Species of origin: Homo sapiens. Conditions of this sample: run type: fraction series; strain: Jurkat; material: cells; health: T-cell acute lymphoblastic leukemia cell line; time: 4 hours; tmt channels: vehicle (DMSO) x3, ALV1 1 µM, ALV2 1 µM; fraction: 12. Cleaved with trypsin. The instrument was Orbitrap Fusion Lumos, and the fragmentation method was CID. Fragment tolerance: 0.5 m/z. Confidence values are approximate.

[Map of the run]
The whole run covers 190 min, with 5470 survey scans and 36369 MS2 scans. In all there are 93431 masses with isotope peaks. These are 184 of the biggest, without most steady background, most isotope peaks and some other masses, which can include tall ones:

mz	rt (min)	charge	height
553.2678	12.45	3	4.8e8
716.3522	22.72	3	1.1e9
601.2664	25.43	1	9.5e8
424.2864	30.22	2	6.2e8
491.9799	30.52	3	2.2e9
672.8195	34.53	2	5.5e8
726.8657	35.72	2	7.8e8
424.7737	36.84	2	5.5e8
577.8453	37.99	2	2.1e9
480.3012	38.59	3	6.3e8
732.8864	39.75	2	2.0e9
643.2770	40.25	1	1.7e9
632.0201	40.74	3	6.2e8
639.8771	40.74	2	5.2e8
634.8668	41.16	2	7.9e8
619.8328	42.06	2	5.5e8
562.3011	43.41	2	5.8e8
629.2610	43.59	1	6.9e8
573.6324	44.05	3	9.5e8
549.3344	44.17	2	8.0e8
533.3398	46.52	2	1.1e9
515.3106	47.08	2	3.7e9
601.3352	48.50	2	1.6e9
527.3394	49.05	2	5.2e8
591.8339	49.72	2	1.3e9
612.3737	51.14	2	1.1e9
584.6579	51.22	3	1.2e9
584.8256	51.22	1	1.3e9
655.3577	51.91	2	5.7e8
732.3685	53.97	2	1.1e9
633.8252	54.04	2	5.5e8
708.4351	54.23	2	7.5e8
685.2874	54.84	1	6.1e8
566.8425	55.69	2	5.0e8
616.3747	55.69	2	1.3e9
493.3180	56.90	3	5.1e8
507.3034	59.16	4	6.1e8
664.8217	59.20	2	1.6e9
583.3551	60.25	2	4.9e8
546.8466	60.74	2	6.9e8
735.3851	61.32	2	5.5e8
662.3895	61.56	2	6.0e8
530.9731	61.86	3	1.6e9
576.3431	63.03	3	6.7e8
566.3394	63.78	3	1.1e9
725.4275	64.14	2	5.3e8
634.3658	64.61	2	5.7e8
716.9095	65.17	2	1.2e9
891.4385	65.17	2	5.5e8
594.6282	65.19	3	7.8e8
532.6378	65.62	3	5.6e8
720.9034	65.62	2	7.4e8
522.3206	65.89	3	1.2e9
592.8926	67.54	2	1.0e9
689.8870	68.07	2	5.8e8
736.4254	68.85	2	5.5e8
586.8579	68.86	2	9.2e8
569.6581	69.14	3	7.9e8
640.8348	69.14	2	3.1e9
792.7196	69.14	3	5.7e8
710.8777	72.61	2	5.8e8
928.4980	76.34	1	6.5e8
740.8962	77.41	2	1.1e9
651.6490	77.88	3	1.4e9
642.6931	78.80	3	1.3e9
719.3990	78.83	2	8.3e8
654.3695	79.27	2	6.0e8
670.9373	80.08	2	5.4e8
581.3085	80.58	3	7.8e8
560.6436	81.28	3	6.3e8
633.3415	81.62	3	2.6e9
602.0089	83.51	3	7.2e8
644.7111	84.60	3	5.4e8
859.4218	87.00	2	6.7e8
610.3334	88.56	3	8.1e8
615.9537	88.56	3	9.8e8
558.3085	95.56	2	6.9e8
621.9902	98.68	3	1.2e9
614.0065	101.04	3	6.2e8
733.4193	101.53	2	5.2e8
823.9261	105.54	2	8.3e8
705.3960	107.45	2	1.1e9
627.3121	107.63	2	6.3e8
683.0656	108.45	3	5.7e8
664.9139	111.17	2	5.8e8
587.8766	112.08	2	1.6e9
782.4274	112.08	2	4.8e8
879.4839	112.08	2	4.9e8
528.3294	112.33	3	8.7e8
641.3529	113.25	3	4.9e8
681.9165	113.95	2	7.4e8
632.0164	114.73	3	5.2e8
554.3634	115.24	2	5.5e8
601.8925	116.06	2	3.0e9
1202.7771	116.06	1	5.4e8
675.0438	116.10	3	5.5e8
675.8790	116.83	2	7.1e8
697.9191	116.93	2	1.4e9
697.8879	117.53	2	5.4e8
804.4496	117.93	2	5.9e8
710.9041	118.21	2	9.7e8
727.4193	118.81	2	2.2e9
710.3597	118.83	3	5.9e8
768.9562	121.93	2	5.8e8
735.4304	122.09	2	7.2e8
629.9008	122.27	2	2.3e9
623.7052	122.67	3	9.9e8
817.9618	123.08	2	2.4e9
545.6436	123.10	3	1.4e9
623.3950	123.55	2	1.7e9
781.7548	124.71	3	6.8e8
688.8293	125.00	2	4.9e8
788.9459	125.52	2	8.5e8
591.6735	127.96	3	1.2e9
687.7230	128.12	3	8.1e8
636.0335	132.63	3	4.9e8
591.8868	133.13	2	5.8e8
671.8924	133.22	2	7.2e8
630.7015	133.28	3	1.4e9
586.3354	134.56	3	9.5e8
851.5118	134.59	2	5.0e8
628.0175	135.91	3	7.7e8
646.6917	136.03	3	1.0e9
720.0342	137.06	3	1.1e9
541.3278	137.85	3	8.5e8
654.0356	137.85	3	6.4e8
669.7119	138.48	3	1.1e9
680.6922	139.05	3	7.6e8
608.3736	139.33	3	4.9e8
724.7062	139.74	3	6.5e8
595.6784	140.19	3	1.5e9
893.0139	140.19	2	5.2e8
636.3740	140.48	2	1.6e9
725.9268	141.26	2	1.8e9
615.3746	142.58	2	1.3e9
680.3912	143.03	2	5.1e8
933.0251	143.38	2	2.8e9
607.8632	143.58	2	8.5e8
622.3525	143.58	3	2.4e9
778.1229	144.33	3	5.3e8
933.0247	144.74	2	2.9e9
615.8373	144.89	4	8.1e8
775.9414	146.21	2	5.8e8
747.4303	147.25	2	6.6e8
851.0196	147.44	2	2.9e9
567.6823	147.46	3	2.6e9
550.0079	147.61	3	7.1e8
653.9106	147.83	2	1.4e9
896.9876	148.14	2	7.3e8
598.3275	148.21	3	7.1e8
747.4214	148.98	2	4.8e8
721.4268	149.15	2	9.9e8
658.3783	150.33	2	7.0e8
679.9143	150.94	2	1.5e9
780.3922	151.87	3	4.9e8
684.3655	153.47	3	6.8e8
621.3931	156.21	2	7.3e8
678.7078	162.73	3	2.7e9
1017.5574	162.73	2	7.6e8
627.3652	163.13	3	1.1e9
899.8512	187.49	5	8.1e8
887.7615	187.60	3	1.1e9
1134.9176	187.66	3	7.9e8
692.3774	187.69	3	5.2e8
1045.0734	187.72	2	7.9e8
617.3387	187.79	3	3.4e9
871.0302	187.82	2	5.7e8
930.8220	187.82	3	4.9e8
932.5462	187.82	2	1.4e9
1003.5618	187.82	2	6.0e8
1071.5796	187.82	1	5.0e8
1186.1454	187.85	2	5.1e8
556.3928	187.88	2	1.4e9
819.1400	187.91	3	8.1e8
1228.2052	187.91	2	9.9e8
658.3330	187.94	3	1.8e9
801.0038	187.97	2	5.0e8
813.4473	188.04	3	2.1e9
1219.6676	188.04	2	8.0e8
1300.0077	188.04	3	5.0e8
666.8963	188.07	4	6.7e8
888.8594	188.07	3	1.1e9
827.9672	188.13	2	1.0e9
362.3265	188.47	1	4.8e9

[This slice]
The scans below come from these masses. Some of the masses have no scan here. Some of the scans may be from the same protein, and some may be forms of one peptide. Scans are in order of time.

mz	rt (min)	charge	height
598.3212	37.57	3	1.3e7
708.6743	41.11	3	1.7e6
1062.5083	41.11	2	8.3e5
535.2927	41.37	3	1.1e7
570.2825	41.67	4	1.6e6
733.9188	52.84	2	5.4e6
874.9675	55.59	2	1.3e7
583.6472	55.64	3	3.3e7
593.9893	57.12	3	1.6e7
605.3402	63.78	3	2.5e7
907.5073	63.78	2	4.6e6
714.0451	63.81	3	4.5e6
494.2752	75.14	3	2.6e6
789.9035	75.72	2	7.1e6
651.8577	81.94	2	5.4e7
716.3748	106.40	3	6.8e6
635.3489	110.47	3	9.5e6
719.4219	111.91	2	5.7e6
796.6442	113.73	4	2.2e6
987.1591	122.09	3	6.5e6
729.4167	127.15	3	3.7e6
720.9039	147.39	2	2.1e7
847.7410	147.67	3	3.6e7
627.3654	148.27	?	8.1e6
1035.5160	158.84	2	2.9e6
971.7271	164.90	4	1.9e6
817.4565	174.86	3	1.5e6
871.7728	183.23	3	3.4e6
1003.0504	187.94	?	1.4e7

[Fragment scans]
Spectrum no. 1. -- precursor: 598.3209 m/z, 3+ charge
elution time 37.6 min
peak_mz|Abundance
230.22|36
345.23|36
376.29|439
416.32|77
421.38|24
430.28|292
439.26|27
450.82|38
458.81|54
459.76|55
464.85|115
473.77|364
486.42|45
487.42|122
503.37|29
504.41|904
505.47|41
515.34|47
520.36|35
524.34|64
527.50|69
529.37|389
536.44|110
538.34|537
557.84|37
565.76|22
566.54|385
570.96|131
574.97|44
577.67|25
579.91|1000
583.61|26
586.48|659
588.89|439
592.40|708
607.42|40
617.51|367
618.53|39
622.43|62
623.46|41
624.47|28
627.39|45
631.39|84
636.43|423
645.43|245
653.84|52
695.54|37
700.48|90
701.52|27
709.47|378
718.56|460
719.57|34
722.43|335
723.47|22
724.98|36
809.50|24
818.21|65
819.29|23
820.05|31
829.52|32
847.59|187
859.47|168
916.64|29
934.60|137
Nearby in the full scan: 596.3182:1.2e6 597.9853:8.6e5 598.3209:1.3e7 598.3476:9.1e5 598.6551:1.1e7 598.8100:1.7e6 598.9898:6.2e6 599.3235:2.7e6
Proposed sequence: [+229.1629]-DYVDHSETLQK[+229.1629], 99%
From: Transcription termination factor 3, mitochondrial (MTERF3, Q96E29)
Peaks accounted for:
- b8-H2O++, 579.91
- y2, 504.41
- precursor-H2O+++, 592.40
- b7++, 538.34
- y4, 718.56
- y1, 376.29
- b8++, 588.89
- b9-H2O++, 636.43
- b7-H2O++, 529.37
- b10++, 709.47
- y3, 617.51
- b6++, 473.77
- b4, 722.43
- b5++, 430.28
- b9++, 645.43
- y5, 847.59
- b5, 859.47
- y6, 934.60
- y2-NH3, 487.42
- b6-H2O++, 464.85
- y7++, 536.44
- y4-H2O or b10-H2O++, 700.48
- y2-H2O, 486.42
- y2 M+1, 505.47
- b3, 607.42
- y3 M+1, 618.53
- b1, 345.23
- y10++, 724.98
- y4 M+1, 719.57
- y5-H2O, 829.52
- y6-H2O, 916.64
- b4 M+1, 723.47

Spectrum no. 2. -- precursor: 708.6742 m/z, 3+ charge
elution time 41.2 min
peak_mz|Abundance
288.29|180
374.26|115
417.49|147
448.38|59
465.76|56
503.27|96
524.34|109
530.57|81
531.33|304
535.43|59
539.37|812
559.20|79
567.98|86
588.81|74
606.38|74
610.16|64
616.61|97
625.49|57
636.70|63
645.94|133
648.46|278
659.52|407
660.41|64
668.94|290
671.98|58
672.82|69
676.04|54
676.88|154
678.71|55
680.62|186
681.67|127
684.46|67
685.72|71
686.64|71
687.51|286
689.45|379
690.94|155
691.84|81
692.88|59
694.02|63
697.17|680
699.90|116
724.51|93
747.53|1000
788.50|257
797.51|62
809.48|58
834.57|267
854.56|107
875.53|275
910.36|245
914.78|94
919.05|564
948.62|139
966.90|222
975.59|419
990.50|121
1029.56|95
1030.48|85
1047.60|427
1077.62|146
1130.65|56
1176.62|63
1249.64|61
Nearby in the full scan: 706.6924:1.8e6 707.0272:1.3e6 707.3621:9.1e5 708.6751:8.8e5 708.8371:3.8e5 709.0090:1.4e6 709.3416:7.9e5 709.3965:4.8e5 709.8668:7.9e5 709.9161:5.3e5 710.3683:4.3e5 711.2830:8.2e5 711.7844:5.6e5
Proposed sequence: [+229.1629]-AM[+15.9949]SLVSNEGDSEQNEIR, 99%
From: Inositol 1,4,5-trisphosphate-gated calcium channel ITPR2 (ITPR2, Q14571)
Peaks accounted for:
- b5, 747.53
- b8++, 539.37
- b15++, 919.05
- y9, 1047.60
- b16++, 975.59
- y5, 659.52
- y12++, 689.45
- y4, 531.33
- b11++, 668.94
- b4, 648.46
- y7, 875.53
- b6, 834.57
- y6, 788.50
- y12-H2O++, 680.62
- y2, 288.29
- y3, 417.49
- b8, 1077.62
- b7, 948.62
- y11++, 645.94
- y8, 990.50
- y9++, 524.34
- b14++, 854.56
- b10-H2O++, 616.61
- y9-H2O, 1029.56
- b12-H2O++, 724.51
- b9++, 567.98
- b8-H2O++, 530.57
- y10++, 588.81
- y5 M+1, 660.41
- y10, 1176.62
- b13++, 797.51
- b10, 1249.64
- b3, 535.43
- b2, 448.38
- b10++, 625.49

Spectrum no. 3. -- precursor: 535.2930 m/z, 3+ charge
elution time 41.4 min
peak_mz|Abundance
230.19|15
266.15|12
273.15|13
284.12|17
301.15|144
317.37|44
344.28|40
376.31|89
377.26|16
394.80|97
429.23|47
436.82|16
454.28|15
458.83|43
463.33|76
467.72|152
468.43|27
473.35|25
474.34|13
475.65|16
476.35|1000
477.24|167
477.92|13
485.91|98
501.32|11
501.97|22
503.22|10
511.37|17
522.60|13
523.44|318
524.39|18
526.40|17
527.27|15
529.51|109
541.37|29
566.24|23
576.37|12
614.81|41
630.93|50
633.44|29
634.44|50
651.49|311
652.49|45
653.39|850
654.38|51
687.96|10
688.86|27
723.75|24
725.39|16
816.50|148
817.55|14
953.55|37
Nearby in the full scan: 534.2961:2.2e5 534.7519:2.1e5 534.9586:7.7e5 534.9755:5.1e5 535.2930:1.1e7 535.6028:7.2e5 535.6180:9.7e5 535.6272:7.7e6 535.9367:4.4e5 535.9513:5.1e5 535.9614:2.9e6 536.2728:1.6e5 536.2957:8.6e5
Proposed sequence: [+229.1629]-NPPDYHQFK[+229.1629], 99%
From: tRNA-specific adenosine deaminase 1 (ADAT1, Q9BUB4)
Peaks accounted for:
- y5++, 476.35
- b4, 653.39
- y2, 523.44
- y3, 651.49
- b5, 816.50
- precursor-H2O+++, 529.51
- y4++, 394.80
- y1, 376.31
- b4 M+1, 654.38
- y8++, 630.93
- y3-NH3, 634.44
- y3 M+1, 652.49
- b8++, 614.81
- b1, 344.28
- b6, 953.55
- b7++, 541.37
- y3-H2O, 633.44
- y2 M+1, 524.39
- y1 M+1, 377.26
- b5 M+1, 817.55

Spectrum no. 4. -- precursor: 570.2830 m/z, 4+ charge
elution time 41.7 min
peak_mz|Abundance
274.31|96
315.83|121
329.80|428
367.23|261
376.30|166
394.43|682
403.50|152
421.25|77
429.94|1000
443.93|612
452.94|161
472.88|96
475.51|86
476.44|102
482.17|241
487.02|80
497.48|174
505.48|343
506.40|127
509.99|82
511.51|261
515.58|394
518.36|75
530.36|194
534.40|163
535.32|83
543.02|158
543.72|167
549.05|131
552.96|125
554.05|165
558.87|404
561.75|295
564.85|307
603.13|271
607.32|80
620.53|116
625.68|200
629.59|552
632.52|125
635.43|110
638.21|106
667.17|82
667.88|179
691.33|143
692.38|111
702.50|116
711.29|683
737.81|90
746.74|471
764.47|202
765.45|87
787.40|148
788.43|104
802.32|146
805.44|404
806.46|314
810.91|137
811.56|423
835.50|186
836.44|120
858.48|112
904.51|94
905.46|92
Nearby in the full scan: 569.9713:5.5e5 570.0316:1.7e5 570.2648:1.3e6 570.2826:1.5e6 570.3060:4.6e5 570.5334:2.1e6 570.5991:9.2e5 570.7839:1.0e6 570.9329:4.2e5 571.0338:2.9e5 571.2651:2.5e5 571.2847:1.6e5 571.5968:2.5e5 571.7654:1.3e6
Proposed sequence: [+229.1629]-HYQEAYLN[+0.9840]GHAETPVYR, 95%
From: Nuclear receptor coactivator 3 (NCOA3, Q9Y6Q9)
Peaks accounted for:
- b5++, 429.94
- y12++, 711.29
- b4++, 394.43
- y11++, 629.59
- y13++, 746.74
- b3++, 329.80
- y9++, 515.58
- b6++, 511.51
- b1, 367.23
- y6, 764.47
- b8++, 625.68
- b2, 530.36
- y7, 835.50
- y4, 534.40
- b4, 787.40
- y14++, 810.91
- y7 M+1, 836.44
- b5, 858.48
- y5, 635.43
- y6 M+1, 765.45
- y8++, 487.02

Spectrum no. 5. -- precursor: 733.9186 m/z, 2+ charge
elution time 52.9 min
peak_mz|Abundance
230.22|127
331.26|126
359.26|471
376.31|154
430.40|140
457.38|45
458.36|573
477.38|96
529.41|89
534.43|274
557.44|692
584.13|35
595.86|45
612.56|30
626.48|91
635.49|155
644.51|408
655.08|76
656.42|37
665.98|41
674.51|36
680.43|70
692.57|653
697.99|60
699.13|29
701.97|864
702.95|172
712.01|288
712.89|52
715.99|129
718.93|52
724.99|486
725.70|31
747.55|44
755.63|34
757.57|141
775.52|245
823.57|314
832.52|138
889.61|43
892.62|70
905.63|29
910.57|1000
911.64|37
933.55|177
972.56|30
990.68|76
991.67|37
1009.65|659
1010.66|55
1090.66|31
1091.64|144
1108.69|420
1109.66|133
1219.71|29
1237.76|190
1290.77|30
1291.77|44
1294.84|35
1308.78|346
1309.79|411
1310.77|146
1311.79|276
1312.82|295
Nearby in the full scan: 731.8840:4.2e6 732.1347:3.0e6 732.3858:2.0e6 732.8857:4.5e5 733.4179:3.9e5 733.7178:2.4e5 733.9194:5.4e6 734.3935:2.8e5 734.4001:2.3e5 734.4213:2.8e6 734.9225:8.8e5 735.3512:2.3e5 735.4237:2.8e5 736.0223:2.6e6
Proposed sequence: [+229.1629]-EVVSMGTGTK[+229.1629], 99%
From: tRNA-specific adenosine deaminase 1 (ADAT1, Q9BUB4)
Peaks accounted for:
- y7, 910.57
- b3, 557.44
- y8, 1009.65
- y5, 692.57
- b2, 458.36
- precursor-H2O++, 724.99
- b1, 359.26
- y9, 1108.69
- b4, 644.51
- y6, 823.57
- y3, 534.43
- b5, 775.52
- b7, 933.55
- y4, 635.49
- y1, 376.31
- b9, 1091.64
- b5-H2O, 757.57
- a2, 430.40
- b6, 832.52
- y9 M+1, 1109.66
- a1, 331.26
- y2, 477.38
- b4-H2O, 626.48
- a3, 529.41
- b8, 990.68
- y7-H2O, 892.62
- y8 M+1, 1010.66
- a5, 747.55
- y7 M+1, 911.64
- y5-H2O, 674.51
- y9-H2O, 1090.66
- b8-H2O, 972.56
- a7, 905.63

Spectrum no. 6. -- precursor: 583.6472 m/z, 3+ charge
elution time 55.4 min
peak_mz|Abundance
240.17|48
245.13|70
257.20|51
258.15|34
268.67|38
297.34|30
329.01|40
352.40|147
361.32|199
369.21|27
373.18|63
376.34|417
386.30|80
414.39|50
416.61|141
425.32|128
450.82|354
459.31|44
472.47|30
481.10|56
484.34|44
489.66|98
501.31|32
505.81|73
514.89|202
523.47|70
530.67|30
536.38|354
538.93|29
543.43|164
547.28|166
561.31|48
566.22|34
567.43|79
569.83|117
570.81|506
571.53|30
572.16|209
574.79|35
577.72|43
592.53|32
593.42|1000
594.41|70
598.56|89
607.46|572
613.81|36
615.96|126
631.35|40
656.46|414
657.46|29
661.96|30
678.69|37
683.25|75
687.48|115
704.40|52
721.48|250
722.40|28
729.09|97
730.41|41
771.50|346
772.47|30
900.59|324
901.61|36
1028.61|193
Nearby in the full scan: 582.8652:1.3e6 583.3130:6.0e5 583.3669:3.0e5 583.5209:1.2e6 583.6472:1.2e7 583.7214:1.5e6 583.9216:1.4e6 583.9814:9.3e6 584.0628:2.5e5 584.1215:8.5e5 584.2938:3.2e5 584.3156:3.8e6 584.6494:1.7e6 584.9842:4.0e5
Proposed sequence: [+229.1629]-AIEIDEQQGC[+57.0215]K[+229.1629], 99%
From: FGFR1 oncogene partner 2 (FGFR1OP2, Q9NVK5)
Peaks accounted for:
- y3, 593.42
- b9++, 607.46
- y1, 376.34
- b4, 656.46
- b6++, 450.82
- y2, 536.38
- b5, 771.50
- b6, 900.59
- y4, 721.48
- b7++, 514.89
- y4++, 361.32
- b7, 1028.61
- y7++, 547.28
- b3, 543.43
- y5++, 425.32
- b8-H2O++, 569.83
- b10++, 687.48
- y6++, 489.66
- b9-H2O++, 598.56
- b5++ or a2, 386.30
- y3 M+1, 594.41
- y4-NH3, 704.40
- b2, 414.39
- y2++, 268.67
- b6 M+1, 901.61
- b5 M+1, 772.47
- b4 M+1, 657.46
- y4 M+1, 722.40

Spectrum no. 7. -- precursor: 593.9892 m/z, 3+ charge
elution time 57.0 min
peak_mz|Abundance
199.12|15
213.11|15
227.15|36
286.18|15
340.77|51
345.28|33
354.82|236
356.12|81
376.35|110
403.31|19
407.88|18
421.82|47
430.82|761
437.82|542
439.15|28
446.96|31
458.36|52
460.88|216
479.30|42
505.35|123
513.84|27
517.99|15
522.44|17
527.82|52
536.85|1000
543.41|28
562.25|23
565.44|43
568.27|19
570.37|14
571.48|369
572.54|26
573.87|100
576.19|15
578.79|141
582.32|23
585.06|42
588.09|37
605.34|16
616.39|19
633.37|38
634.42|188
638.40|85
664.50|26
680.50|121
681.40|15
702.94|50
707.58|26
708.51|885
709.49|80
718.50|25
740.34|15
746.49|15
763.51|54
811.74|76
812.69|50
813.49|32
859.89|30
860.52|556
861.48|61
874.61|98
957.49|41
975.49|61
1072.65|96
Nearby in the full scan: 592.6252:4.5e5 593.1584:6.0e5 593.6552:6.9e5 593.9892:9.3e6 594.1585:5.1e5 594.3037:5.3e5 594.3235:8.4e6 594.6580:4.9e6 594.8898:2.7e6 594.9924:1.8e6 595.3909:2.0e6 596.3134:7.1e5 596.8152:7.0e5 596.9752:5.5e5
Proposed sequence: [+229.1629]-DLLHPS[+27.9949]PEEEK[+229.1629], 90%
From: Small ribosomal subunit protein eS27 (RPS27, P42677)
Peaks accounted for:
- y7++, 536.85
- b4, 708.51
- y5++, 430.82
- y5, 860.52
- b3, 571.48
- b4++, 354.82
- b6++, 460.88
- y3, 634.42
- y2, 505.35
- a4, 680.50
- y1, 376.35
- b8++, 573.87
- y7, 1072.65
- b9++, 638.40
- y6, 975.49
- y5 M+1, 861.48
- y4, 763.51
- b2, 458.36
- y7-H2O++, 527.82
- b10++, 702.94
- y5-H2O++, 421.82
- b1, 345.28
- a3, 543.41
- b3 M+1, 572.54
- y10++, 718.50

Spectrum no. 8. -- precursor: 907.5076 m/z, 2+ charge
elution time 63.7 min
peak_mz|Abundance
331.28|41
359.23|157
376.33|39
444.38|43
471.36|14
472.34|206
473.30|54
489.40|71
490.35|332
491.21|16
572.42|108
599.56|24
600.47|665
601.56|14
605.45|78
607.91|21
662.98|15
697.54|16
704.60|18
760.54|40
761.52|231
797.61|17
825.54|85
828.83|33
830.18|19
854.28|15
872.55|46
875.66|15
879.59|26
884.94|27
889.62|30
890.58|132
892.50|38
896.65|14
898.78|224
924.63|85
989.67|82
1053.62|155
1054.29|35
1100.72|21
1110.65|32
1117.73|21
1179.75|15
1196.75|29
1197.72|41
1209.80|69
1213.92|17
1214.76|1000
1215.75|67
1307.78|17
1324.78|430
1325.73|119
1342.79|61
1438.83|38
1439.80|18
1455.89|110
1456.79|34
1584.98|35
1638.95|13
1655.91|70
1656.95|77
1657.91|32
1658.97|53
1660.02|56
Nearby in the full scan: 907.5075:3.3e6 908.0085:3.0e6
Proposed sequence: [+229.1629]-ELQPQVEGVDNK[+229.1629], 99%
From: Nuclear receptor coactivator 3 (NCOA3, Q9Y6Q9)
Peaks accounted for:
- y9, 1214.76
- b3, 600.47
- b10, 1324.78
- y2, 490.35
- y5, 761.52
- precursor-H2O++, 898.78
- b2, 472.34
- b1, 359.23
- b7, 1053.62
- y6, 890.58
- y11, 1455.89
- a3, 572.42
- b5, 825.54
- b6, 924.63
- y7, 989.67
- y3, 605.45
- b9, 1209.80
- y9 M+1, 1215.75
- y10, 1342.79
- y6-H2O, 872.55
- a2, 444.38
- y9-NH3, 1197.72
- a1, 331.28
- y1, 376.33
- y11 M+1, 1456.79
- b8, 1110.65
- y9-H2O, 1196.75
- y8, 1117.73
- y8-NH3, 1100.72
- y9++, 607.91
- b10-NH3, 1307.78
- b4, 697.54
- y2 M+1, 491.21
- b3 M+1, 601.56

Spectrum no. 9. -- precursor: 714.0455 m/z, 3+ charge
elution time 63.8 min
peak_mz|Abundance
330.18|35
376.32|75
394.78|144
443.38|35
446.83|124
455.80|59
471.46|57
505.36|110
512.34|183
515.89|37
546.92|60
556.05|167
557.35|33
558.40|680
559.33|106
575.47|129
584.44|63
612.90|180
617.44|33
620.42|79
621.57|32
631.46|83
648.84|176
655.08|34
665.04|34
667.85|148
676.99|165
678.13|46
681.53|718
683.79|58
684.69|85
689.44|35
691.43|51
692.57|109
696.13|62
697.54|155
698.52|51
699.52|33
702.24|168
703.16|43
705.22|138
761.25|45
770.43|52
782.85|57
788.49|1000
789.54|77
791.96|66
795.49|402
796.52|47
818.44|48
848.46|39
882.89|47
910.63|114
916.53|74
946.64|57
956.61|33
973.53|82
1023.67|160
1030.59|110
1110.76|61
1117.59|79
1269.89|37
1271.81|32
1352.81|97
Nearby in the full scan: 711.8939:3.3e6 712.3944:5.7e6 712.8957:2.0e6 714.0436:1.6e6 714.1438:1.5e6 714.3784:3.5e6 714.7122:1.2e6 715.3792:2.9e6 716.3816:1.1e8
Proposed sequence: [+229.1629]-SLQPPSALSGGQPADTQTR, 99%
From: Small kinetochore-associated protein (KNSTRN, Q9Y448)
Peaks accounted for:
- y7, 788.49
- b3, 558.40
- b8++, 512.34
- b11++, 612.90
- b9++, 556.05
- b12++, 676.99
- b8, 1023.67
- b12-H2O++, 667.85
- y7++, 394.78
- b10-H2O++, 575.47
- b7, 910.63
- y10, 1030.59
- y4, 505.36
- b12, 1352.81
- y9, 973.53
- y11, 1117.59
- y5, 620.42
- y7 M+1, 789.54
- y8, 916.53
- y16++, 791.96
- b10++, 584.44
- b9, 1110.76
- b9-H2O++, 546.92
- y7-H2O, 770.43
- y6, 691.43
- b15++, 818.44
- y10++, 515.89
- y5 M+1, 621.57

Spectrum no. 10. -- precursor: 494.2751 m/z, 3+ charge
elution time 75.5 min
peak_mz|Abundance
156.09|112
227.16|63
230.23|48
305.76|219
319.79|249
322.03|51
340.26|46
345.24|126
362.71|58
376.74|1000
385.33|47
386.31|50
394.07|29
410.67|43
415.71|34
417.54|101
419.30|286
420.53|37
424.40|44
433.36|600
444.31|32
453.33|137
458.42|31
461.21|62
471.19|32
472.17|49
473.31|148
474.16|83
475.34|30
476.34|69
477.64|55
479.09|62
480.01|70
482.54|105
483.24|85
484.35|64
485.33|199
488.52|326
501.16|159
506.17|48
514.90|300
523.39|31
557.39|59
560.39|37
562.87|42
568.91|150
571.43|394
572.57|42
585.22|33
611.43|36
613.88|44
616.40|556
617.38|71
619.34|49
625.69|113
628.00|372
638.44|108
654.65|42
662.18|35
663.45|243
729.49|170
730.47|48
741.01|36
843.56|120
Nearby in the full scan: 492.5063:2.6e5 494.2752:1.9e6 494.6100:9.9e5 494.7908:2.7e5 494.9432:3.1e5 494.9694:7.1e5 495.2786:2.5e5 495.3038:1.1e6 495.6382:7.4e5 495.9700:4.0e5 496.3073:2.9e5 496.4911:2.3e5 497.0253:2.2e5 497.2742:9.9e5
Proposed sequence: [+229.1629]-DVGHNIYILAH, 99%
From: Inositol 1,4,5-trisphosphate-gated calcium channel ITPR2 (ITPR2, Q14571)
Peaks accounted for:
- b5++, 376.74
- b6++, 433.36
- y5, 616.40
- b8++, 571.43
- b9++, 628.00
- precursor-H2O+++, 488.52
- b7++, 514.90
- b4++, 319.79
- b10++, 663.45
- y6, 729.49
- y10++, 568.91
- a3, 473.31
- y4, 453.33
- b1, 345.24
- y7, 843.56
- y1, 156.09
- b4, 638.44
- b3-H2O, 483.24
- y5 M+1, 617.38
- y2, 227.16
- y6 M+1, 730.47
- y3, 340.26
- b2, 444.31

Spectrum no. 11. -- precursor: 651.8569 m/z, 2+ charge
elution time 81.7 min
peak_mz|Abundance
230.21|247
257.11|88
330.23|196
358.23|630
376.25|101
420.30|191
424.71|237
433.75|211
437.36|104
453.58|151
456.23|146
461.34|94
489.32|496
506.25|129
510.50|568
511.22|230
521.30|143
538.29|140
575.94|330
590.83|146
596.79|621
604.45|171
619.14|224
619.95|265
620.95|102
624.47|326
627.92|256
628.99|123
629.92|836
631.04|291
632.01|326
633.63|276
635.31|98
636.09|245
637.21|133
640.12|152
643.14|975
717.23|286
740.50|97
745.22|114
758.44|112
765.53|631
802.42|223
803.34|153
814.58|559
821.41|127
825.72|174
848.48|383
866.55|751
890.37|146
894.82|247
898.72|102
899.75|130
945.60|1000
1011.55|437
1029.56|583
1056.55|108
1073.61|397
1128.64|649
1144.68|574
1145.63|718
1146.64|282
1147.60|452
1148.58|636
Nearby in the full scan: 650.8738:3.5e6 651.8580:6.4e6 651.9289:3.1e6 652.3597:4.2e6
Proposed sequence: [+229.1629]-QMYITYVR, 99%
From: Nucleolar complex protein 2 homolog (NOC2L, Q9Y3T9)
Peaks accounted for:
- y7, 945.60
- precursor-H2O++, 643.14
- b5, 866.55
- b7, 1128.64
- b4, 765.53
- b1, 358.23
- b6, 1029.56
- y6, 814.58
- b2, 489.32
- b6-H2O, 1011.55
- b5-H2O, 848.48
- a3, 624.47
- a1, 330.23
- y3-NH3, 420.30
- y4-NH3, 521.30
- y4, 538.29
- y3, 437.36
- b3-NH3, 635.31
- a2, 461.34

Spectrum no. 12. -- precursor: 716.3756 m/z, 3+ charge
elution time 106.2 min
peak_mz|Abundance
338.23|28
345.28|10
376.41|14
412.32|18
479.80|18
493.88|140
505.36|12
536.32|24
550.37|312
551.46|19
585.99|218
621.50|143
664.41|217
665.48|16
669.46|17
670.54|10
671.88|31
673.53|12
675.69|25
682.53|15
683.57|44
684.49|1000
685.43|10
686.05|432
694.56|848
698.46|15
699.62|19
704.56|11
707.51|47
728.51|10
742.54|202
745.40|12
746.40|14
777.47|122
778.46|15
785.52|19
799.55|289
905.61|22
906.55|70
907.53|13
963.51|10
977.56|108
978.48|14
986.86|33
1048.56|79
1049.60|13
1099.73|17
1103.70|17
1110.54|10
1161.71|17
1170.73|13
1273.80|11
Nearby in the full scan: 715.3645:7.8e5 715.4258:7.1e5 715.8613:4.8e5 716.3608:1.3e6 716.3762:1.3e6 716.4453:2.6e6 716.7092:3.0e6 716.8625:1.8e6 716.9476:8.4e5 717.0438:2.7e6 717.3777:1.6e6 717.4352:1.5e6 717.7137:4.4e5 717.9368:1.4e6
Proposed sequence: [+229.1629]-HLATGNYLAAELNPDYR, 99%
From: Inositol 1,4,5-trisphosphate-gated calcium channel ITPR2 (ITPR2, Q14571)
Peaks accounted for:
- b11++, 686.05
- y4, 550.37
- b9++, 585.99
- y5, 664.41
- b12++, 742.54
- b10++, 621.50
- b7++, 493.88
- y6, 777.47
- y8, 977.56
- y9, 1048.56
- y7, 906.55
- y2, 338.23
- b15++, 905.61
- y10, 1161.71
- b8, 1099.73
- y5 M+1, 665.48
- y6 M+1, 778.46
- y8 M+1, 978.48
- y7 M+1, 907.53
- b9, 1170.73
- y9 M+1, 1049.60

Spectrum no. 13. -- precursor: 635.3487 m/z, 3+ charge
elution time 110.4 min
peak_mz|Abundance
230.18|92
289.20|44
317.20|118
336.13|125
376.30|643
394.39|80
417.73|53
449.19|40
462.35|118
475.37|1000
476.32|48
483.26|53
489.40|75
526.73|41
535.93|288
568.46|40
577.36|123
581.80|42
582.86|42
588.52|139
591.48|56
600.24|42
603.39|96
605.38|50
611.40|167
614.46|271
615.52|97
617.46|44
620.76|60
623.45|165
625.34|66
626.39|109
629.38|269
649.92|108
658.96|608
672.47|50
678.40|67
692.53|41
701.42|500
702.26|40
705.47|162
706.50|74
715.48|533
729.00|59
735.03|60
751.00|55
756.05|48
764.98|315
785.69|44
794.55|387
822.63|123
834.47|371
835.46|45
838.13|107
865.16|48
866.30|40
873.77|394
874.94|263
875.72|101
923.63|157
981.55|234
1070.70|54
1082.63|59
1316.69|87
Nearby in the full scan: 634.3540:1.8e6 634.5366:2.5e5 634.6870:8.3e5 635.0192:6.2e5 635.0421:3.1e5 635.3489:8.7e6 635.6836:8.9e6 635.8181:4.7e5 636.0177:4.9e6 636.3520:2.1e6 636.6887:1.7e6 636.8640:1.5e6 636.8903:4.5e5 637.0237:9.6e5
Proposed sequence: [+229.1629]-SPYQEFTD[-18.0106]HLVK[+229.1629], 85%
From: Small ribosomal subunit protein uS5 (RPS2, P15880)
Peaks accounted for:
- y2, 475.37
- y1, 376.30
- b9++, 658.96
- b10++, 715.48
- y11++, 794.55
- b5, 834.47
- b11++, 764.98
- y7++, 535.93
- precursor-H2O+++, 629.38
- b6, 981.55
- b4, 705.47
- y6, 923.63
- y3, 588.52
- y5, 822.63
- b3, 577.36
- y6++, 462.35
- b1, 317.20
- b9-H2O++, 649.92
- b9, 1316.69
- b7, 1082.63
- y8-H2O++, 591.48
- y7, 1070.70
- b11-H2O++, 756.05
- y2 M+1, 476.32
- b5 M+1, 835.46
- y8++, 600.24

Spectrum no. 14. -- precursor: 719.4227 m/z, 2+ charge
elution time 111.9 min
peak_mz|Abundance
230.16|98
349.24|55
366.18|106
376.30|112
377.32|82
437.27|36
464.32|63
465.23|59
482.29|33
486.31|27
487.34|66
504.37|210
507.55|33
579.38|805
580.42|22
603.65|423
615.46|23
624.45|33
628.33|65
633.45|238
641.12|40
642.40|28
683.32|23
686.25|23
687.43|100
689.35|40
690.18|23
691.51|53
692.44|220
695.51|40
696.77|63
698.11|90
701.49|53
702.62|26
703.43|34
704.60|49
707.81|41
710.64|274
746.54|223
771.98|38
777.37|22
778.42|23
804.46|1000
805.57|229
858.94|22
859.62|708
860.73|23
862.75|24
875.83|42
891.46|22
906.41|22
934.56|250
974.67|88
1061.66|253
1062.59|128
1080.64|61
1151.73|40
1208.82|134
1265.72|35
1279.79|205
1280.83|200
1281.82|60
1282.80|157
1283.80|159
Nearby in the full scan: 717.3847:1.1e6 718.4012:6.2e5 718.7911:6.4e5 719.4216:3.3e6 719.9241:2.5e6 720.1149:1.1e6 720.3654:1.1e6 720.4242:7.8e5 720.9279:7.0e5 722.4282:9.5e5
Proposed sequence: [+229.1629]-FSDIIEQK[+229.1629], 99%
From: Protein FAM200C (FAM200C, Q8IZ13)
Peaks accounted for:
- b3, 579.38
- y5, 859.62
- precursor-H2O++, 710.64
- y7, 1061.66
- b6, 934.56
- y3, 633.45
- b5, 805.57
- y4, 746.54
- b4, 692.44
- y2, 504.37
- y1, 376.30
- y6, 974.67
- b1, 377.32
- y2-NH3, 487.34
- b2, 464.32
- a1, 349.24
- y2-H2O, 486.31
- y5 M+1, 860.73
- y3-H2O, 615.46
- b3 M+1, 580.42

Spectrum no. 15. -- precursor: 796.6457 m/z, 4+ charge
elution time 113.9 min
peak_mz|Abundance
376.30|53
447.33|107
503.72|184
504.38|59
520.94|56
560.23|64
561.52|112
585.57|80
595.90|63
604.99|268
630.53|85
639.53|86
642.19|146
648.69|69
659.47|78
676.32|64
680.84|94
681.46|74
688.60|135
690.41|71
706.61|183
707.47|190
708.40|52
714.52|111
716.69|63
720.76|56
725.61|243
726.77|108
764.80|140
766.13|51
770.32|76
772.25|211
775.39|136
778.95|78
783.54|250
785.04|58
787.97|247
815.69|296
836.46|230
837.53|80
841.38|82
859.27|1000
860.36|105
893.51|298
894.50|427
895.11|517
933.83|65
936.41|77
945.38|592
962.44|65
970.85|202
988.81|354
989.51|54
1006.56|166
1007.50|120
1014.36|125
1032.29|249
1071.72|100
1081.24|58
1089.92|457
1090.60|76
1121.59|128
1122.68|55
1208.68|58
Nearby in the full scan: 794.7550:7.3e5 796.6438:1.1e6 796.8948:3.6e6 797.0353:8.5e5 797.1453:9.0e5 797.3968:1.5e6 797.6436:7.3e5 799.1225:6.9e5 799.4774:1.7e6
Proposed sequence: [+229.1629]-EGSGFEGLDSSTASSMELEELRHEK[+229.1629], 99%
From: Golgin subfamily A member 5 (GOLGA5, Q8TBA6)
Peaks accounted for:
- y12++, 859.27
- y14++, 945.38
- y17++, 1089.92
- y15++, 988.81
- b7, 893.51
- y11++, 815.69
- b10++, 604.99
- y19+++, 783.54
- y16++, 1032.29
- b13-H2O++, 725.61
- b6, 836.46
- y10++, 772.25
- b5, 707.47
- y9++, 706.61
- b8, 1006.56
- y16+++, 688.60
- b9, 1121.59
- b8 M+1, 1007.50
- b9++, 561.52
- y14+++, 630.53
- b6 M+1, 837.53
- y7++, 585.57
- b4, 560.23
- b10, 1208.68
- y6++, 520.94
- b9 M+1, 1122.68
- y1, 376.30
- b5 M+1, 708.40

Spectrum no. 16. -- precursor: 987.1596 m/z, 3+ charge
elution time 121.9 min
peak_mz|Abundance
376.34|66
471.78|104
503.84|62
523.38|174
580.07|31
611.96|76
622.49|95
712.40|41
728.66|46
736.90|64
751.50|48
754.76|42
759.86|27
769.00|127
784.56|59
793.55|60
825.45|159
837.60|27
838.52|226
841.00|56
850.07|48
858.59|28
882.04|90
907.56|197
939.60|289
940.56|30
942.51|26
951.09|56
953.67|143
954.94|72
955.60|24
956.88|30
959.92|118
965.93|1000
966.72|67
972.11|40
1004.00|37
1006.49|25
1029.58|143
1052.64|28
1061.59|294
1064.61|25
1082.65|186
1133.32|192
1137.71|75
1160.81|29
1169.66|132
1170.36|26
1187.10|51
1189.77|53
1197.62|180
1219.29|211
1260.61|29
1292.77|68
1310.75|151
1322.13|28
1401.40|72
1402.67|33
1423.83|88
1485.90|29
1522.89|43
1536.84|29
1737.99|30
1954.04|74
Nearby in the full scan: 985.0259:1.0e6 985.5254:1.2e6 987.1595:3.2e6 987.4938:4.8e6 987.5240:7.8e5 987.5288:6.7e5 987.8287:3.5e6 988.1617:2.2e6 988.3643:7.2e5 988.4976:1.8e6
Proposed sequence: [+229.1629]-SSRPSM[+15.9949]DSEGGSLLLDEDSEVFK[+229.1629], 99%
From: PDZ and LIM domain protein 2 (PDLIM2, Q96JY6)
Peaks accounted for:
- b18++, 1061.59
- b16++, 939.60
- y5, 838.52
- b21++, 1219.29
- y7, 1082.65
- y8, 1197.62
- y2, 523.38
- b14++, 825.45
- y9, 1310.75
- y6, 953.67
- b20++, 1169.66
- y11++ or b13++, 769.00
- y3, 622.49
- b15++ or y22+++, 882.04
- y10, 1423.83
- b9++, 611.96
- y16, 1954.04
- b7++, 503.84
- y13++, 841.00
- y4, 751.50
- b17++, 1004.00
- y14, 1737.99
- b18-H2O++, 1052.64
- y22++, 1322.13
- y7-H2O, 1064.61
- b7, 1006.49

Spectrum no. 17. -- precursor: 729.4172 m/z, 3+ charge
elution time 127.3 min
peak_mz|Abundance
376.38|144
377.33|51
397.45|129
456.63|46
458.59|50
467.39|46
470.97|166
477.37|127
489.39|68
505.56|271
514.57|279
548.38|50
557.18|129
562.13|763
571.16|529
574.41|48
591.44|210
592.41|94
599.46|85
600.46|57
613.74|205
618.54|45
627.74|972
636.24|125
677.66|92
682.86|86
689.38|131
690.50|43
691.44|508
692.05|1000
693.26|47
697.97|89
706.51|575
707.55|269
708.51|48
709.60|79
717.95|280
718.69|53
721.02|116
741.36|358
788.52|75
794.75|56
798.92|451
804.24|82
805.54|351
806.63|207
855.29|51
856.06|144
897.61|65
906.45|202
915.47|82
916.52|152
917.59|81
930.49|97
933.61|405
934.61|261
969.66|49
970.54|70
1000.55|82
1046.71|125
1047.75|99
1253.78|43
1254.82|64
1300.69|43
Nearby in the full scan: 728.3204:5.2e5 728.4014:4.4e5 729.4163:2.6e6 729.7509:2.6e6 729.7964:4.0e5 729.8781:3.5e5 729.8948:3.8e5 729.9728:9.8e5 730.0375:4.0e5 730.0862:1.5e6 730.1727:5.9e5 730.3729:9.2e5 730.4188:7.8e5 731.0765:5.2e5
Proposed sequence: [+229.1629]-INAAHGFSLIQVDNTK[+229.1629], 99%
From: Target of rapamycin complex 2 subunit MAPKAP1 (MAPKAP1, Q9BPZ7)
Peaks accounted for:
- b10++, 627.74
- b9-H2O++, 562.13
- y4, 706.51
- b9++, 571.16
- b11++, 691.44
- b13++, 798.92
- y6, 933.61
- b12++, 741.36
- y5, 805.54
- b8++, 514.57
- b8-H2O++, 505.56
- y4 M+1, 707.55
- y6 M+1, 934.61
- y3, 591.44
- y5 M+1, 806.63
- b15++, 906.45
- b7++, 470.97
- y6-NH3, 916.52
- y1, 376.38
- b6++, 397.45
- y2, 477.37
- y7, 1046.71
- y7 M+1, 1047.75
- y3 M+1, 592.41
- b4, 599.46
- y6-NH3 M+1, 917.59
- y5-NH3, 788.52
- y12++, 794.75
- y1 M+1, 377.33
- y3-NH3, 574.41
- y6++, 467.39
- b10-H2O++, 618.54
- b10, 1253.78

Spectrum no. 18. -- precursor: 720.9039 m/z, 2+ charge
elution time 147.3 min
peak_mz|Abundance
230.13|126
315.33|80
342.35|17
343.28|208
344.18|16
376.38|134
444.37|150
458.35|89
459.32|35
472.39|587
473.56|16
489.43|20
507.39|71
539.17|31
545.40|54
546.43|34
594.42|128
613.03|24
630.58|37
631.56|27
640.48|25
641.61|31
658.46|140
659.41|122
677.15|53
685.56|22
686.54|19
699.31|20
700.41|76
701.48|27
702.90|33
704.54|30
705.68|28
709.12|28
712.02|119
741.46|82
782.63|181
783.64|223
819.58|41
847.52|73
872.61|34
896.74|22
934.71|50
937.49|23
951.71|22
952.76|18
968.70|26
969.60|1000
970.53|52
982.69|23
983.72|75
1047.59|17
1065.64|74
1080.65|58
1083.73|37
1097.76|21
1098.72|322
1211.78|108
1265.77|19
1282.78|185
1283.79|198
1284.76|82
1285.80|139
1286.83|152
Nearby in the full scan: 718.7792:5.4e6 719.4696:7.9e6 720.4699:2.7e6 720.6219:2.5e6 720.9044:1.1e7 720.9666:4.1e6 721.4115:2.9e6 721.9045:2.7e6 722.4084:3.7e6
Proposed sequence: [+229.1629]-LEPMFSMK[+229.1629], 99%
From: Histone-lysine N-methyltransferase SETDB1 (SETDB1, Q15047)
Peaks accounted for:
- y6, 969.60
- b2, 472.39
- y7, 1098.72
- b1, 343.28
- a2, 444.37
- y1, 376.38
- y3, 594.42
- precursor-H2O++, 712.02
- y4, 741.46
- a1, 315.33
- b4, 700.41
- b7, 1065.64
- b5, 847.52
- y2, 507.39
- y7-H2O, 1080.65
- y6 M+1, 970.53
- b6, 934.71
- a5, 819.58
- y5, 872.61
- b4 M+1, 701.48
- y6-H2O, 951.71
- y2-H2O, 489.43
- b7-H2O, 1047.59
- b2 M+1, 473.56

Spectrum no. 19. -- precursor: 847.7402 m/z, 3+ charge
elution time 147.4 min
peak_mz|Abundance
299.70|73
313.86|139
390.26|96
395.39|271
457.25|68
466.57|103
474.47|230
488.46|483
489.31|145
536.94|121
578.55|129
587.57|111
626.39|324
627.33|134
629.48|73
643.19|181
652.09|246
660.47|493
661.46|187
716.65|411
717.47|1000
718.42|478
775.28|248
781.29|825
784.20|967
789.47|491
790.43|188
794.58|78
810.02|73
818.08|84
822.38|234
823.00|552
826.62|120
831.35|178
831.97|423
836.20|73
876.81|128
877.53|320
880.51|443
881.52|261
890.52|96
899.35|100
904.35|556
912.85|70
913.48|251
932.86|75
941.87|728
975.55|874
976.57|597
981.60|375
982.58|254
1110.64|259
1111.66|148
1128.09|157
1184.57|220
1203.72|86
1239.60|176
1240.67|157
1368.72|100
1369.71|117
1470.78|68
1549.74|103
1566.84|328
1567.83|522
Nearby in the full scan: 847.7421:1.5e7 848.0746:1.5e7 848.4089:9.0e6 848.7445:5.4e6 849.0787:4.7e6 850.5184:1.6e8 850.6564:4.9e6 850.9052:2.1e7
Proposed sequence: [+229.1629]-C[+57.0215]VHYWPTEEETYGPFQIR, 99%
From: Tyrosine-protein phosphatase non-receptor type 7 (PTPN7, P35236)
Peaks accounted for:
- y6, 717.47
- y13++, 784.20
- b5, 975.55
- b10++, 781.29
- b13++, 941.87
- b5 M+1, 976.57
- y5, 660.47
- b4, 789.47
- b5++, 488.46
- y6 M+1, 718.42
- y7, 880.51
- b9++, 716.65
- y8, 981.60
- y13, 1566.84
- b3, 626.39
- b4++, 395.39
- y7 M+1, 881.52
- y9, 1110.64
- y8 M+1, 982.58
- b8++, 652.09
- b11-H2O++, 822.38
- b4 M+1, 790.43
- y5 M+1, 661.46
- b11++, 831.35
- y10, 1239.60
- y10 M+1, 1240.67
- y9 M+1, 1111.66
- b3++, 313.86
- b3 M+1, 627.33
- y14++, 876.81
- b6++, 536.94
- b7++, 587.57
- y13-NH3, 1549.74
- y11, 1368.72
- b1, 390.26
- b12++, 912.85

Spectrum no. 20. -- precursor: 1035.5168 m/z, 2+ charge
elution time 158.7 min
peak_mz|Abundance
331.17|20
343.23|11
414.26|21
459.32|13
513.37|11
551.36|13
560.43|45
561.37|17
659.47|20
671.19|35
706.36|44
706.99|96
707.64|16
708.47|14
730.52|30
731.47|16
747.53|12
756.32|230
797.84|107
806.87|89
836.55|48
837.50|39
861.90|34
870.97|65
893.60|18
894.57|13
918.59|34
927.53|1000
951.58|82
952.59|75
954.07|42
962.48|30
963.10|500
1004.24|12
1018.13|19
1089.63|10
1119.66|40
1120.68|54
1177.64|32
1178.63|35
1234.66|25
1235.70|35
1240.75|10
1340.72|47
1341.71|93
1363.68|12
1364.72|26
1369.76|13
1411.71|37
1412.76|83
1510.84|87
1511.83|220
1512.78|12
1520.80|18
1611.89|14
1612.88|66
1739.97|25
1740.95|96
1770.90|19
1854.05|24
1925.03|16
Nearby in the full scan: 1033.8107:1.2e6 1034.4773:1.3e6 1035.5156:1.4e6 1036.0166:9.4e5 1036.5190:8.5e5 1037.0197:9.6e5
Proposed sequence: [+229.1629]-ASYGVEDPEYAVTQLAQ, 90%
From: Stomatin-like protein 2, mitochondrial (STOML2, Q9UJZ1)
Peaks accounted for:
- b12, 1510.84
- b7, 951.58
- b6, 836.55
- b10, 1340.72
- y5, 560.43
- y10, 1119.66
- b11, 1411.71
- b9, 1177.64
- y7, 730.52
- b14, 1739.97
- y11, 1234.66
- y3, 331.17
- y6, 659.47
- y5 M+1, 561.37
- y7 M+1, 731.47
- b13, 1611.89
- b3, 551.36
- y4, 459.32

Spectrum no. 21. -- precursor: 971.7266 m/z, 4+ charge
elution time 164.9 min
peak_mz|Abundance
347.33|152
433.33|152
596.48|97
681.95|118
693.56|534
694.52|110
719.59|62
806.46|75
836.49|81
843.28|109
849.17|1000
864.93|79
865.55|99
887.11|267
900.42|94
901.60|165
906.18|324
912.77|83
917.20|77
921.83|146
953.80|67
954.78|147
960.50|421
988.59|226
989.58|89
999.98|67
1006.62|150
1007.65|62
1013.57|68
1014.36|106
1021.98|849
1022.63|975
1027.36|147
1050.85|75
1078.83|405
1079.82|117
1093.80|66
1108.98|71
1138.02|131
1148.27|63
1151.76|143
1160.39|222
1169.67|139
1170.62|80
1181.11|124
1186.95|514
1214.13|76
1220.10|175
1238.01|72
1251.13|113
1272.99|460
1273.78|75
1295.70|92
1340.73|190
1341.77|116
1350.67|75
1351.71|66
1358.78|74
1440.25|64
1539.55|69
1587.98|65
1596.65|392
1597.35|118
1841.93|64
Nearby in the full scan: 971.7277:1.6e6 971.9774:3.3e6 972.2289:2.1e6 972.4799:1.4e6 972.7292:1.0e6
Proposed sequence: NLVFSSSATVYGNPQYLPLDEAHPTGGC[+57.0215]TNPYGK[+229.1629], 99%
From: UDP-glucose 4-epimerase (GALE, Q14376)
Peaks accounted for:
- y21+++, 849.17
- y17++, 1021.98
- y4, 693.56
- y31+++, 1186.95
- y21++, 1272.99
- y24+++, 960.50
- y18++, 1078.83
- b30++, 1596.65
- y23+++, 906.18
- y22+++, 887.11
- b10-H2O, 988.59
- y19++, 1160.39
- b13, 1340.73
- y4++, 347.33
- y2, 433.33
- b10, 1006.62
- b17++, 921.83
- b11, 1169.67
- y17+++ or y11-H2O++, 681.95
- b13 M+1, 1341.77
- y4 M+1, 694.52
- y3, 596.48
- b17-H2O++, 912.77
- b11 M+1, 1170.62
- y15++, 917.20
- b8, 806.46
- y27+++, 1050.85
- b29++, 1539.55
- b17, 1841.93
- b10 M+1, 1007.65

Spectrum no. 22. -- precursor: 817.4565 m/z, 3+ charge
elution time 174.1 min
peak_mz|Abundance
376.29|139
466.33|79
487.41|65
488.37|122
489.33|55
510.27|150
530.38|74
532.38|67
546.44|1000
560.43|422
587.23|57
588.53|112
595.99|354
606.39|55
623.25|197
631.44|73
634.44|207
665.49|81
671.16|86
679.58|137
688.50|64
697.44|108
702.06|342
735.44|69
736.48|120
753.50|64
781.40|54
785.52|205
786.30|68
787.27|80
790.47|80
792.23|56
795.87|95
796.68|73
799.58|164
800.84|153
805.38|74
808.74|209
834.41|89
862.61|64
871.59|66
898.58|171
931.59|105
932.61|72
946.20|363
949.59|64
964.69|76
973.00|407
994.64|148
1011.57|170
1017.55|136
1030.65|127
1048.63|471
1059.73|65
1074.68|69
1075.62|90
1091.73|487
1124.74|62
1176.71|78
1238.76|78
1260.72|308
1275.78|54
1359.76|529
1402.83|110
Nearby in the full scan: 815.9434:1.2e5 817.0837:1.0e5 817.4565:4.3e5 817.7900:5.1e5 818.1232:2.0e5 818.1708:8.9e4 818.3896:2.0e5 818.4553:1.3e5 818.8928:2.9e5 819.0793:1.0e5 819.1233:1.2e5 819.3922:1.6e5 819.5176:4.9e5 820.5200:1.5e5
Proposed sequence: [+229.1629]-GSIFPMSVPDVPPSIHPSK[+229.1629], 99%
From: Inositol 1,4,5-trisphosphate-gated calcium channel ITPR2 (ITPR2, Q14571)
Peaks accounted for:
- y8++, 546.44
- b11, 1359.76
- y8, 1091.73
- b8, 1048.63
- y3, 560.43
- b16++, 946.20
- y9++, 595.99
- y11++, 702.06
- b10, 1260.72
- b4, 634.44
- y7, 994.64
- y1, 376.29
- y11, 1402.83
- y4, 697.44
- b7-H2O, 931.59
- b7-H2O M+1, 932.61
- y8-NH3, 1074.68
- b3, 487.41
- b7, 949.59
- b6, 862.61

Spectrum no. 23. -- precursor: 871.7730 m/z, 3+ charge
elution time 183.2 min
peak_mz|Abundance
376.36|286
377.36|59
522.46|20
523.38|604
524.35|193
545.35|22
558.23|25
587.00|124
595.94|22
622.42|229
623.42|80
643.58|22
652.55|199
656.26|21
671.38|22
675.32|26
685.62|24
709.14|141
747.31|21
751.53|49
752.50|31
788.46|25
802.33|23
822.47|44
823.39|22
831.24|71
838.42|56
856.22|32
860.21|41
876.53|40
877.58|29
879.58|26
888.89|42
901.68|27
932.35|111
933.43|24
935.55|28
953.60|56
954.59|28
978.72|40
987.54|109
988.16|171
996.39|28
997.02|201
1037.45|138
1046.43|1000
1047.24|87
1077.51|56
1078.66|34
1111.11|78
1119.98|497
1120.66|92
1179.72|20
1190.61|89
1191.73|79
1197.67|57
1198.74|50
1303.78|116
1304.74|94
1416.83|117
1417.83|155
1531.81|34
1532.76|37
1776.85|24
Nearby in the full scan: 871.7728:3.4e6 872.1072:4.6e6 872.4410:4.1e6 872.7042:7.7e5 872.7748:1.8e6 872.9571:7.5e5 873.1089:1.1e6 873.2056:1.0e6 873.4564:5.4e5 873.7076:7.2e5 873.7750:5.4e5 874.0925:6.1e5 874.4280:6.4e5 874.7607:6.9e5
Compared with scan 16, the neutral mass is about 346.16 Da lighter. The peaks in common include that scan's y2, y3, y4, y5, y6 and y8. Shifted by that mass, divided by the ion's charge: scan 16's b14++ to 652.55 (b11++ here), b21++ to 1046.43 (b18++ here).
Proposed sequence: [+229.1629]-PSMDSEGGSLLLDEDSEVFK[+229.1629], 99%
From: PDZ and LIM domain protein 2 (PDLIM2, Q96JY6)
Peaks accounted for:
- b18++, 1046.43
- y2, 523.38
- b19++, 1119.98
- y1, 376.36
- y3, 622.42
- b11++, 652.55
- y2 M+1, 524.35
- b12++, 709.14
- b18-H2O++ or b18-NH3++, 1037.45
- b10-H2O++, 587.00
- b12, 1416.83
- b11, 1303.78
- b16++, 932.35
- b17-H2O++, 987.54
- b11 M+1, 1304.74
- b10, 1190.61
- y3 M+1, 623.42
- b10 M+1, 1191.73
- y1 M+1, 377.36
- y8, 1197.67
- y6, 953.60
- b9, 1077.51
- y5, 838.42
- y8 M+1, 1198.74
- y4, 751.53
- b6, 876.53
- b13 M+1, 1532.76
- b13, 1531.81
- b9 M+1, 1078.66
- y4 M+1, 752.50
- b6 M+1, 877.58
- y6-H2O, 935.55
- y6 M+1, 954.59
- b15-H2O++, 879.58
- b3, 545.35
- b10++, 595.94
- b5, 747.31
- y8-H2O, 1179.72

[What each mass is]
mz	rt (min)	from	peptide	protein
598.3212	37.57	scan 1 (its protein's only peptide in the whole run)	[+229.1629]-DYVDHSETLQK[+229.1629]	MTERF3 (rests on one peptide)
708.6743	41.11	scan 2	[+229.1629]-AM[+15.9949]SLVSNEGDSEQNEIR	ITPR2
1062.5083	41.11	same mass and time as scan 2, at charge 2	[+229.1629]-AM[+15.9949]SLVSNEGDSEQNEIR	ITPR2
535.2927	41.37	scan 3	[+229.1629]-NPPDYHQFK[+229.1629]	ADAT1
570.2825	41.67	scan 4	[+229.1629]-HYQEAYLN[+0.9840]GHAETPVYR	NCOA3
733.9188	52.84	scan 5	[+229.1629]-EVVSMGTGTK[+229.1629]	ADAT1
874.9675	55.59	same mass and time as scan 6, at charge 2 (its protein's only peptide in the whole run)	[+229.1629]-AIEIDEQQGC[+57.0215]K[+229.1629]	FGFR1OP2 (rests on one peptide)
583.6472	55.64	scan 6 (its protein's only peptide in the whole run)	[+229.1629]-AIEIDEQQGC[+57.0215]K[+229.1629]	FGFR1OP2 (rests on one peptide)
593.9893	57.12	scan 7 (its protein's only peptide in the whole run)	[+229.1629]-DLLHPS[+27.9949]PEEEK[+229.1629]	RPS27 (rests on one peptide)
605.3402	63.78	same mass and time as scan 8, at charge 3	[+229.1629]-ELQPQVEGVDNK[+229.1629]	NCOA3
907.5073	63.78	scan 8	[+229.1629]-ELQPQVEGVDNK[+229.1629]	NCOA3
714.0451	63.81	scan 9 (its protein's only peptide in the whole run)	[+229.1629]-SLQPPSALSGGQPADTQTR	KNSTRN (rests on one peptide)
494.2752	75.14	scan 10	[+229.1629]-DVGHNIYILAH	ITPR2
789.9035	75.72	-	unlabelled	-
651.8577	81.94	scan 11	[+229.1629]-QMYITYVR	NOC2L
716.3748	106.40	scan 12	[+229.1629]-HLATGNYLAAELNPDYR	ITPR2
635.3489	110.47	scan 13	[+229.1629]-SPYQEFTD[-18.0106]HLVK[+229.1629]	RPS2
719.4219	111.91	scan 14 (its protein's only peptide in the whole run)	[+229.1629]-FSDIIEQK[+229.1629]	FAM200C (rests on one peptide)
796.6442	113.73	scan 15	[+229.1629]-EGSGFEGLDSSTASSMELEELRHEK[+229.1629]	GOLGA5
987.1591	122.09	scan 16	[+229.1629]-SSRPSM[+15.9949]DSEGGSLLLDEDSEVFK[+229.1629]	PDLIM2
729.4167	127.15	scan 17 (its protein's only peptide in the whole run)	[+229.1629]-INAAHGFSLIQVDNTK[+229.1629]	MAPKAP1 (rests on one peptide)
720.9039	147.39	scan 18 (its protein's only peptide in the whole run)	[+229.1629]-LEPMFSMK[+229.1629]	SETDB1 (rests on one peptide)
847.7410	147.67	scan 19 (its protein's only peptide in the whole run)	[+229.1629]-C[+57.0215]VHYWPTEEETYGPFQIR	PTPN7 (rests on one peptide)
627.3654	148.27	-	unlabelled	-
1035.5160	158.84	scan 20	[+229.1629]-ASYGVEDPEYAVTQLAQ	STOML2
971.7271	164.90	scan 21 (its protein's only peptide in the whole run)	NLVFSSSATVYGNPQYLPLDEAHPTGGC[+57.0215]TNPYGK[+229.1629]	GALE (rests on one peptide)
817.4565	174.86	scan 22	[+229.1629]-GSIFPMSVPDVPPSIHPSK[+229.1629]	ITPR2
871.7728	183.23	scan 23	[+229.1629]-PSMDSEGGSLLLDEDSEVFK[+229.1629]	PDLIM2
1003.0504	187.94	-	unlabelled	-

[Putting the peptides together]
- Scans 2, 10, 12 and 22: 4 peptides of Inositol 1,4,5-trisphosphate-gated calcium channel ITPR2 (ITPR2, Q14571). These scans cover residues 307-323, 936-954, 2103-2113 and 2631-2647 of its 2701 residues.
- Scans 3 and 5: 2 peptides of tRNA-specific adenosine deaminase 1 (ADAT1, Q9BUB4). These scans cover residues 60-69 and 494-502 of its 502 residues.
- Scans 4 and 8: 2 peptides of Nuclear receptor coactivator 3 (NCOA3, Q9Y6Q9). These scans cover residues 318-334 and 754-765 of its 1424 residues.
- Scans 16 and 23: 2 peptides of PDZ and LIM domain protein 2 (PDLIM2, Q96JY6). These scans cover residues 202-224 of its 352 residues.